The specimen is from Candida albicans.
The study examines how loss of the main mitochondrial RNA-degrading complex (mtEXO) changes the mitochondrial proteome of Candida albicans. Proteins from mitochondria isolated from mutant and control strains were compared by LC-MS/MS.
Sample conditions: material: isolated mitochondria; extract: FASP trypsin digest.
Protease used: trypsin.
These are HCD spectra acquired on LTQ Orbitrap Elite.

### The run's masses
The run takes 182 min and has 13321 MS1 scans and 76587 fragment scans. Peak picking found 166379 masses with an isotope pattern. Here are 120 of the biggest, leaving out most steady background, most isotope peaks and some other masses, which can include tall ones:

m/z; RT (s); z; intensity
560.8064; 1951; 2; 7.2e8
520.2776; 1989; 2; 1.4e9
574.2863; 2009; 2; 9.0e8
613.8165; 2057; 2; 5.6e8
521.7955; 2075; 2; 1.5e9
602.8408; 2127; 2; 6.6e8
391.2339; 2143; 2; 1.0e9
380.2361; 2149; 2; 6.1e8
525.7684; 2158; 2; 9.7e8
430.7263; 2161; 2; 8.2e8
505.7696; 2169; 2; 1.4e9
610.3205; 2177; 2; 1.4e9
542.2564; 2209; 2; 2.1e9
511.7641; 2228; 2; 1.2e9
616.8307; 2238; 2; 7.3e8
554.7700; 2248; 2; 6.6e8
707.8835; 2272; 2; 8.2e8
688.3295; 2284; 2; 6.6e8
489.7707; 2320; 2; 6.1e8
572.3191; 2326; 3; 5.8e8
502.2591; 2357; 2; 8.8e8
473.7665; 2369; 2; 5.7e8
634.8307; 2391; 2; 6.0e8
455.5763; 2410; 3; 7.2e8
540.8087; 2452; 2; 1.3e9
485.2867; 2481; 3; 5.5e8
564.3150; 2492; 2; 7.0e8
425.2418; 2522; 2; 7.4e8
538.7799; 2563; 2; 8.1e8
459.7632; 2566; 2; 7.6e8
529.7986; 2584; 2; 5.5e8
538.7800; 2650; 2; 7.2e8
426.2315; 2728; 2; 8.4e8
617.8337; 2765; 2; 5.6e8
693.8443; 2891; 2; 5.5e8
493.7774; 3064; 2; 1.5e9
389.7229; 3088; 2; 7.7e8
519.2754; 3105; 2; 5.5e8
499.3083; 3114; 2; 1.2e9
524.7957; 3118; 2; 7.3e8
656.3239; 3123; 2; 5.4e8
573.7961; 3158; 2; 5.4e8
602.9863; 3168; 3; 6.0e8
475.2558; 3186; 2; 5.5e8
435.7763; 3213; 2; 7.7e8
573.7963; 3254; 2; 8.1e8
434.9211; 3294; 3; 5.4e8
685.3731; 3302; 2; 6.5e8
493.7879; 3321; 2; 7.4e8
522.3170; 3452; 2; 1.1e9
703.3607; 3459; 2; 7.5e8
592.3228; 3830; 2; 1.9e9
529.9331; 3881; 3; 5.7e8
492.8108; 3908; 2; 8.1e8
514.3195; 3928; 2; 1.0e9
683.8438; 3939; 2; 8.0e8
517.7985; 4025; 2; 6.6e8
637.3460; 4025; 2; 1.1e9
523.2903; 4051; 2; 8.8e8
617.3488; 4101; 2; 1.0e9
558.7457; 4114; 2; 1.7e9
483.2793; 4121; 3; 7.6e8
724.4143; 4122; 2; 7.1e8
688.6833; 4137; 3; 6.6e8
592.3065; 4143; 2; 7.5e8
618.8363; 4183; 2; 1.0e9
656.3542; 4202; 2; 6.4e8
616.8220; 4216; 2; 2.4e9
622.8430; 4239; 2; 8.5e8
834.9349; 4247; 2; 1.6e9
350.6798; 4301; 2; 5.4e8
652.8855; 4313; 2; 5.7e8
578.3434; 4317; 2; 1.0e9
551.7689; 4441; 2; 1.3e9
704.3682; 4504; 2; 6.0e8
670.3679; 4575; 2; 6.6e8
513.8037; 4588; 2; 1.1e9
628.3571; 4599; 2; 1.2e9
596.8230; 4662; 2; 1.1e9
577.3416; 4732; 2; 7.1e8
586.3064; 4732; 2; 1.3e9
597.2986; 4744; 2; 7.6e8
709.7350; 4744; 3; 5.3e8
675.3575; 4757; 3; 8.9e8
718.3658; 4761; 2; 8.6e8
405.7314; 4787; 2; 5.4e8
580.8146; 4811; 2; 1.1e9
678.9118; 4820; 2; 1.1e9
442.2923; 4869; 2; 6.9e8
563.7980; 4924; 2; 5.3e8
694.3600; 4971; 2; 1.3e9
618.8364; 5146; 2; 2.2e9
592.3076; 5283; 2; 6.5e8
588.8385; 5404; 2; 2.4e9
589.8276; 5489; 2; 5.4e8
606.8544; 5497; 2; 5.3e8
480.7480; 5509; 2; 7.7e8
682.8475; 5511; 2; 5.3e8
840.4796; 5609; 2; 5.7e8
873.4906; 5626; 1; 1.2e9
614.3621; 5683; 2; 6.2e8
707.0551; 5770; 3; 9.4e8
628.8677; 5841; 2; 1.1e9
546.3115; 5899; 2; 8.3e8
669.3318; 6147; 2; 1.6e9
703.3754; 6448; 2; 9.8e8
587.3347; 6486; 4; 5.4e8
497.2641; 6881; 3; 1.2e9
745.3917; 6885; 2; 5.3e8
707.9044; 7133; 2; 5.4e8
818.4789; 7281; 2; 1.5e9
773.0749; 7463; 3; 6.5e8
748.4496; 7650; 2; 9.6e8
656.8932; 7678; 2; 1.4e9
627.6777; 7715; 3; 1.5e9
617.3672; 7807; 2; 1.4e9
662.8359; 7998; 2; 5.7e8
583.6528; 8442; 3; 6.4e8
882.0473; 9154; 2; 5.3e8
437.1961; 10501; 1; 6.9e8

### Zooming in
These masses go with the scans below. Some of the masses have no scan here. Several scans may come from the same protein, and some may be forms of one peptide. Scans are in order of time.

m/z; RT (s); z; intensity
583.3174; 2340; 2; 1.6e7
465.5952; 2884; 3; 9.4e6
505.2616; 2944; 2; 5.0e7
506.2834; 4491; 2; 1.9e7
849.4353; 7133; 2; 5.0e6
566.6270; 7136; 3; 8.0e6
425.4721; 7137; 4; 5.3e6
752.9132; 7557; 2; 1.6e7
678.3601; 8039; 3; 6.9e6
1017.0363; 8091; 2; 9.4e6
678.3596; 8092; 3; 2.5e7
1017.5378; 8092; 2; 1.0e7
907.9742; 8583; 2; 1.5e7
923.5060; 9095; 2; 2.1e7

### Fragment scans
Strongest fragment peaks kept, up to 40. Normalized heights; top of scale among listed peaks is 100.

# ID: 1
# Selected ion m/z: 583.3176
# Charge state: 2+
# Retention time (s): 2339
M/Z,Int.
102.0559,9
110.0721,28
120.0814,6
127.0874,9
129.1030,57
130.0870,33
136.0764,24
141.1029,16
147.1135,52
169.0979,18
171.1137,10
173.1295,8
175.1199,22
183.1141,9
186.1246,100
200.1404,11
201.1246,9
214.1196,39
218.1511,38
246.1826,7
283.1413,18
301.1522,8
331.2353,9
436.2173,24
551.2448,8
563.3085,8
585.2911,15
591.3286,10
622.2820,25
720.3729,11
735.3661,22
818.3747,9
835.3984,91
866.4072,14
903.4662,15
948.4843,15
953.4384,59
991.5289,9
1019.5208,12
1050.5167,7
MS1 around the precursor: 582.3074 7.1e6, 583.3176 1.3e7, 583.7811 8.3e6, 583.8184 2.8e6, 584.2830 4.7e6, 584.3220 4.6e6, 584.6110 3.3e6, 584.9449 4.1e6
Fragment assignments:
mz,ion
147.1135,y1 +K
218.1511,y2 +A
331.2353,y3 +I
591.3286,b5
720.3729,b6 +E
835.3984,b7 +D
948.4843,b8 +I
1019.5208,b9 +A
129.1030,y1-H2O
130.0870,y1-NH3
200.1404,y2-H2O
201.1246,y2-NH3
818.3747,b7-NH3
991.5289,a9
102.0559,E immonium
136.0764,Y immonium
Top hit: RIYSAEDIAK [confident, 99%]
From: Isocitrate lyase (ICL1, Q9P8Q7)

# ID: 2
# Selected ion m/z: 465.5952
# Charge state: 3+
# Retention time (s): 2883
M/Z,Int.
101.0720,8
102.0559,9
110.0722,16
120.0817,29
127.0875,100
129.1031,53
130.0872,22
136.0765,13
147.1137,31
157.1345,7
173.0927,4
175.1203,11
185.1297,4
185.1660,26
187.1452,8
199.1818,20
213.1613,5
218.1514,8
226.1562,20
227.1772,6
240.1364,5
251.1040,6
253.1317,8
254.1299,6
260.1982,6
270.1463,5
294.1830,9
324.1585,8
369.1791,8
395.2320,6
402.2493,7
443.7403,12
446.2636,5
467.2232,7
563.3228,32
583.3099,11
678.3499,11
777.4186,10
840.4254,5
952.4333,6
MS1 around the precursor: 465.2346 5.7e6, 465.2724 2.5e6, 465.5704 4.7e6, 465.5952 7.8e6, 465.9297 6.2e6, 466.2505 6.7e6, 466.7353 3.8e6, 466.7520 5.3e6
Fragment assignments:
mz,ion
147.1137,y1 +K
218.1514,y2 +A
446.2636,y4 +DI
583.3099,y10 2+
129.1031,y1-H2O
130.0872,y1-NH3
102.0559,E immonium
136.0765,Y immonium
Top hit: TKRIYSAEDIAK [probable, 90%]
From: Isocitrate lyase (ICL1, Q9P8Q7)

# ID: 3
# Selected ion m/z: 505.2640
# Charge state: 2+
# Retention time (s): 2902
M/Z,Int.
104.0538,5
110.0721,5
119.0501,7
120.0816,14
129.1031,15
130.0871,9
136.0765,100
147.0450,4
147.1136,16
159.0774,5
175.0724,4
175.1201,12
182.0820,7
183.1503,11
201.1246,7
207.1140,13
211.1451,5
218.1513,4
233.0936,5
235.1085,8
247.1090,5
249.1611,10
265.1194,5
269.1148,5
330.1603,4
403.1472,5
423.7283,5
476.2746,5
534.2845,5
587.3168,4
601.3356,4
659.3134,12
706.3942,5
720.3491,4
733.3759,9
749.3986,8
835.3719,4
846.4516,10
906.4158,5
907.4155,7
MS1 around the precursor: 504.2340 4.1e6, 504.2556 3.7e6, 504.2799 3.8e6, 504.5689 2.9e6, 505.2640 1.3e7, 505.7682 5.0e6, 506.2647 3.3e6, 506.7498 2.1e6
Fragment assignments:
mz,ion
147.1136,y1 +K
218.1513,y2 +A
733.3759,y7
129.1031,y1-H2O
130.0871,y1-NH3
201.1246,y2-NH3
249.1611,a2
159.0774,int. SA
403.1472,int. SAED
136.0765,Y immonium
Top hit: IYSAEDIAK [probable, 90%]
From: Isocitrate lyase (ICL1, Q9P8Q7)

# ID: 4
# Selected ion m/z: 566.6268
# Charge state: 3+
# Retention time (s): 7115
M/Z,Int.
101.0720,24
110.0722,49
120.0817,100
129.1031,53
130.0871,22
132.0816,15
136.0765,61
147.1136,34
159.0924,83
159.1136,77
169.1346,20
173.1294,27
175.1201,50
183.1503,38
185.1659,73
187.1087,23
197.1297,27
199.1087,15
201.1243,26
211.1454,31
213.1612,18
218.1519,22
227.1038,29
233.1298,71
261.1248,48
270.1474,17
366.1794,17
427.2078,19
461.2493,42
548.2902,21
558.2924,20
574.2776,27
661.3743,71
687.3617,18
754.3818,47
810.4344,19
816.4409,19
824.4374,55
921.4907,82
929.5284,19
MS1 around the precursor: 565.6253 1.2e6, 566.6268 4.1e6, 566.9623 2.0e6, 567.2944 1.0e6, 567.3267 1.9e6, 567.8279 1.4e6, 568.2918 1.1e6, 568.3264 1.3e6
Fragment assignments:
mz,ion
175.1201,y1 +R
427.2078,y3 +HD
574.2776,y4 +F
687.3617,y5 +L
366.1794,b3 +VEH
461.2493,b4-H2O
201.1243,a2
101.0720,Q immonium
110.0722,H immonium
120.0817,F immonium
159.0924,W immonium
Top hit: VEHLWFAQLFHDR [probable, 90%]
From: Isocitrate lyase (ICL1, Q9P8Q7)
Probably co-isolated: VIPYLELMR/2 at m/z 567.33, with b2 213.1612, y4 548.2902, y5 661.3743, y6 824.4374, y7 921.4907

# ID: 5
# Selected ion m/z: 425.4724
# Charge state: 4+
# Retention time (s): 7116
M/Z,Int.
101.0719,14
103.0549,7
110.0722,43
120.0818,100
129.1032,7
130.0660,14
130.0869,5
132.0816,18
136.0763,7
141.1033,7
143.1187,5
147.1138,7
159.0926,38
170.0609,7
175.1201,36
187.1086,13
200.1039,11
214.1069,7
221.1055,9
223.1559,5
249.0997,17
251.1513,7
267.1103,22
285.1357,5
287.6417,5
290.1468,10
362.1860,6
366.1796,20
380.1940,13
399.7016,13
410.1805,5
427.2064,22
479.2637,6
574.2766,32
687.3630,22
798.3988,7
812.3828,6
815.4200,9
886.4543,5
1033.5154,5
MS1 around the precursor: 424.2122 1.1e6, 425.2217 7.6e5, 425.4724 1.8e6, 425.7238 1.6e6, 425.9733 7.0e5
Fragment assignments:
mz,ion
175.1201,y1 +R
290.1468,y2 +D
427.2064,y3 +H
214.1069,y3 2+
574.2766,y4 +F
287.6417,y4 2+
687.3630,y5 +L
815.4200,y6 +Q
886.4543,y7 +A
366.1796,b3 +VEH
479.2637,b4 +L
410.1805,y3-NH3
798.3988,y6-NH3
399.7016,y6-NH3 2+
200.1039,int. AQ
223.1559,int. HL-CO
249.0997,int. EH-H2O
251.1513,int. HL
267.1103,int. EH
285.1357,int. FH
362.1860,int. EHL-H2O
380.1940,int. EHL
101.0719,Q immonium
110.0722,H immonium
120.0818,F immonium
159.0926,W immonium
Top hit: VEHLWFAQLFHDR selected as M+1 [confident, 99%]
From: Isocitrate lyase (ICL1, Q9P8Q7)

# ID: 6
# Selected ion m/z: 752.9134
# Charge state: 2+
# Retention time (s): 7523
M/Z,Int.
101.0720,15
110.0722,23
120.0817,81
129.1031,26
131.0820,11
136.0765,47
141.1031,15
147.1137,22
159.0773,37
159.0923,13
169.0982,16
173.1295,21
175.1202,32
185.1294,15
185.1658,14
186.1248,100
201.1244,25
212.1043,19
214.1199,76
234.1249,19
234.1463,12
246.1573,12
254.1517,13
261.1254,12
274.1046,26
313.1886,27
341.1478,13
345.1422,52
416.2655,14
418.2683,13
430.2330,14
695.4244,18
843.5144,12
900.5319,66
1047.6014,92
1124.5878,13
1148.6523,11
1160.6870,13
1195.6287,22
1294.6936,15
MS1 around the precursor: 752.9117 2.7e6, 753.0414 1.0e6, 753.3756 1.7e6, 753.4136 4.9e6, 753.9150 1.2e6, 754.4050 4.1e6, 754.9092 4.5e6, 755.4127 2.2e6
Fragment assignments:
mz,ion
175.1202,y1 +R
246.1573,y2 +A
416.2655,y4 +AV
843.5144,y8
900.5319,y9 +G
1047.6014,y10 +F
1160.6870,y11 +I
159.0773,b2 +AS
345.1422,b4 +AD
212.1043,b3-H2O
131.0820,a2
185.1294,int. LA
274.1046,int. SAD
120.0817,F immonium
Top hit: ASADIFGSNLLAVAR [confident, 99%]
From: Isocitrate lyase (ICL1, Q9P8Q7)

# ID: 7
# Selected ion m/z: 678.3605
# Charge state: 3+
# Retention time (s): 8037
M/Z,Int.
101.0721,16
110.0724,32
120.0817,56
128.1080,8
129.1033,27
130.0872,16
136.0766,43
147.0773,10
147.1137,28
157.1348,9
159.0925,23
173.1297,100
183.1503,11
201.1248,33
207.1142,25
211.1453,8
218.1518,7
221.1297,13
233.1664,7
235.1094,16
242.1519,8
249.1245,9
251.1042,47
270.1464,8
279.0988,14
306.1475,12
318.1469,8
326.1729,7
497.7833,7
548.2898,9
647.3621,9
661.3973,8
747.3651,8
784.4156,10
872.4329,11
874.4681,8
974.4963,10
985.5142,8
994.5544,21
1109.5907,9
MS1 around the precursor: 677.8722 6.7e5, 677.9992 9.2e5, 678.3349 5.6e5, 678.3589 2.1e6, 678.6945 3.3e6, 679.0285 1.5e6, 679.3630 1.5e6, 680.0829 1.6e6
Fragment assignments:
mz,ion
147.1137,y1 +K
218.1518,y2 +A
548.2898,y5 +AQM
647.3621,y6 +V
784.4156,y7 +H
994.5544,y9 +PI
497.7833,y9 2+
1109.5907,y10 +D
201.1248,b2 +TV
129.1033,y1-H2O
130.0872,y1-NH3
270.1464,b3-H2O
173.1297,a2
183.1503,int. PI-CO
207.1142,int. SF-CO
211.1453,int. PI
221.1297,int. FT-CO
235.1094,int. SF
242.1519,int. GAL
249.1245,int. FT
306.1475,int. TFG
326.1729,int. LDP
101.0721,Q immonium
110.0724,H immonium
120.0817,F immonium
Top hit: TVSFTFGALDPIHVAQMAK [probable, 90%]
From: Isocitrate lyase (ICL1, Q9P8Q7)

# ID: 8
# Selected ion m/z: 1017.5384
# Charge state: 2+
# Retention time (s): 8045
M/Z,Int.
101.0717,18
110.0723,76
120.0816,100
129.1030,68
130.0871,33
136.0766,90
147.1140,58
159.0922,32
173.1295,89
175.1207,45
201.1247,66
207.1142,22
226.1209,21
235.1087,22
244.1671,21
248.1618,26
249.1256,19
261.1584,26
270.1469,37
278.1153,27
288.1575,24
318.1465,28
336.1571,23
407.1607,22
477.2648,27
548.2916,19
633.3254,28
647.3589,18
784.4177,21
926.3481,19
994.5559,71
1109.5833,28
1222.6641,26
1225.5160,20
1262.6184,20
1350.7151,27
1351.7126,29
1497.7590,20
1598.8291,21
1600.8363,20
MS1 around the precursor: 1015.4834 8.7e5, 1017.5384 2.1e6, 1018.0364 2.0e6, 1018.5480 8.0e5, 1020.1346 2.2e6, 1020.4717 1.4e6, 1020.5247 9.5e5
Fragment assignments:
mz,ion
147.1140,y1 +K
548.2916,y5
647.3589,y6 +V
784.4177,y7 +H
994.5559,y9 +PI
1109.5833,y10 +D
1222.6641,y11 +L
1350.7151,y13 +GA
1598.8291,y15 +TF
201.1247,b2 +TV
288.1575,b3 +S
129.1030,y1-H2O
130.0871,y1-NH3
270.1469,b3-H2O
173.1295,a2
207.1142,int. SF-CO
235.1087,int. SF
249.1256,int. FT
318.1465,int. SFT-H2O
336.1571,int. SFT
101.0717,Q immonium
110.0723,H immonium
120.0816,F immonium
1351.7126,y13 M+1
Top hit: TVSFTFGALDPIHVAQMAK selected as M+1 [confident, 99%]
From: Isocitrate lyase (ICL1, Q9P8Q7)

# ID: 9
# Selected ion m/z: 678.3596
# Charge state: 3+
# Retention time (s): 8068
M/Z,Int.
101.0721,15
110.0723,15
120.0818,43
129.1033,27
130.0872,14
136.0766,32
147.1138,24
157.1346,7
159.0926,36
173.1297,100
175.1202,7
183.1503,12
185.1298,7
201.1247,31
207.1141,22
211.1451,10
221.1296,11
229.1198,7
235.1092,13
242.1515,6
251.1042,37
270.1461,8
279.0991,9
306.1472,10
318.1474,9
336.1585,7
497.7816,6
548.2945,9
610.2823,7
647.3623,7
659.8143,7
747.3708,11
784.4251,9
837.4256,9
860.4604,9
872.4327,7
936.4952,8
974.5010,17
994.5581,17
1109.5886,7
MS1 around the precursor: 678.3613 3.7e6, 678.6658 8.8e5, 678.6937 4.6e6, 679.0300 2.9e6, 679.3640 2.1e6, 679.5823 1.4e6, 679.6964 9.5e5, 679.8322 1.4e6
Same precursor as scan 7. The peaks in common include that scan's b2, y1, y5, y6, y7, y9, y9 2+ and y10.
Fragment assignments:
mz,ion
147.1138,y1 +K
548.2945,y5
647.3623,y6 +V
784.4251,y7 +H
994.5581,y9 +PI
497.7816,y9 2+
1109.5886,y10 +D
201.1247,b2 +TV
129.1033,y1-H2O
130.0872,y1-NH3
270.1461,b3-H2O
173.1297,a2
157.1346,int. AL-CO
183.1503,int. PI-CO
185.1298,int. AL
207.1141,int. SF-CO
211.1451,int. PI
229.1198,int. LD
235.1092,int. SF
242.1515,int. GAL
306.1472,int. TFG
318.1474,int. SFT-H2O
336.1585,int. SFT
101.0721,Q immonium
110.0723,H immonium
120.0818,F immonium
Top hit: TVSFTFGALDPIHVAQMAK [probable, 90%]
From: Isocitrate lyase (ICL1, Q9P8Q7)

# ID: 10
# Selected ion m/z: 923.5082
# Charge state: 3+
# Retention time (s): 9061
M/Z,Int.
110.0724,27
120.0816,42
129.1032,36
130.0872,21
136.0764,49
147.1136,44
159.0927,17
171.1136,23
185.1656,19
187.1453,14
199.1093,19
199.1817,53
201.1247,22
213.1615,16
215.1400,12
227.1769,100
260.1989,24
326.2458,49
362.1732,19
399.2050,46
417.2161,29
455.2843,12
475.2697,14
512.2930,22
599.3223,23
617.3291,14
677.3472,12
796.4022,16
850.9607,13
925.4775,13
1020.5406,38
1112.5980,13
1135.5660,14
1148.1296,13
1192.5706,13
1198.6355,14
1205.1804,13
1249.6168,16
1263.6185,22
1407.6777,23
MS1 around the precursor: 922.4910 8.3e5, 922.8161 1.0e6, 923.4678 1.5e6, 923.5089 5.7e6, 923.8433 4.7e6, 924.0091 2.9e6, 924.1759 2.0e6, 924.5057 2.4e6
Fragment assignments:
mz,ion
147.1136,y1 +K
260.1989,y2 +I
187.1453,y3 2+ +I
455.2843,y9 2+
199.1093,b2 +TP
362.1732,b3 +Y
1198.6355,b23 2+
129.1032,y1-H2O
130.0872,y1-NH3
171.1136,a2
110.0724,H immonium
120.0816,F immonium
136.0764,Y immonium
Top hit: TPYIDFLRPIIADADTGHGGITAIIK [possible, 60%]; or none of these [possible, 40%]
From: Isocitrate lyase (ICL1, Q9P8Q7), if the peptide is right
Probably co-isolated: IIVLSANDPFVMAAWAK/2 at m/z 923.50, with b2 227.1769, b3 326.2458, y4 475.2697, y6 677.3472, y9 1020.5406, y10 1135.5660, y11 1249.6168, y13 1407.6777

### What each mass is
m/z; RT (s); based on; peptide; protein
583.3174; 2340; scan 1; RIYSAEDIAK; ICL1
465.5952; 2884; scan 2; TKRIYSAEDIAK; ICL1
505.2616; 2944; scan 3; IYSAEDIAK; ICL1
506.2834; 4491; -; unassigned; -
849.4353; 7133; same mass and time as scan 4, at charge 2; VEHLWFAQLFHDR; ICL1
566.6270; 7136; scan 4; VEHLWFAQLFHDR; ICL1
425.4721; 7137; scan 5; VEHLWFAQLFHDR selected as M+1; ICL1
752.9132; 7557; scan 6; ASADIFGSNLLAVAR; ICL1
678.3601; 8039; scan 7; TVSFTFGALDPIHVAQMAK; ICL1
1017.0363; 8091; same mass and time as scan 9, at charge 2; TVSFTFGALDPIHVAQMAK; ICL1
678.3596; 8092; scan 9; TVSFTFGALDPIHVAQMAK; ICL1
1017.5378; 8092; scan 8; TVSFTFGALDPIHVAQMAK selected as M+1; ICL1
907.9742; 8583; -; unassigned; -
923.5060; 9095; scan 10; TPYIDFLRPIIADADTGHGGITAIIK (uncertain); ICL1, if the peptide is right

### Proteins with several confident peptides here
- Scans 1, 2, 3, 4, 5, 6, 7, 8 and 9: 6 peptides of Isocitrate lyase (ICL1, Q9P8Q7). These scans cover residues 34-45, 75-93, 131-143 and 233-247 of its 550 residues. Scan 10 may belong here too.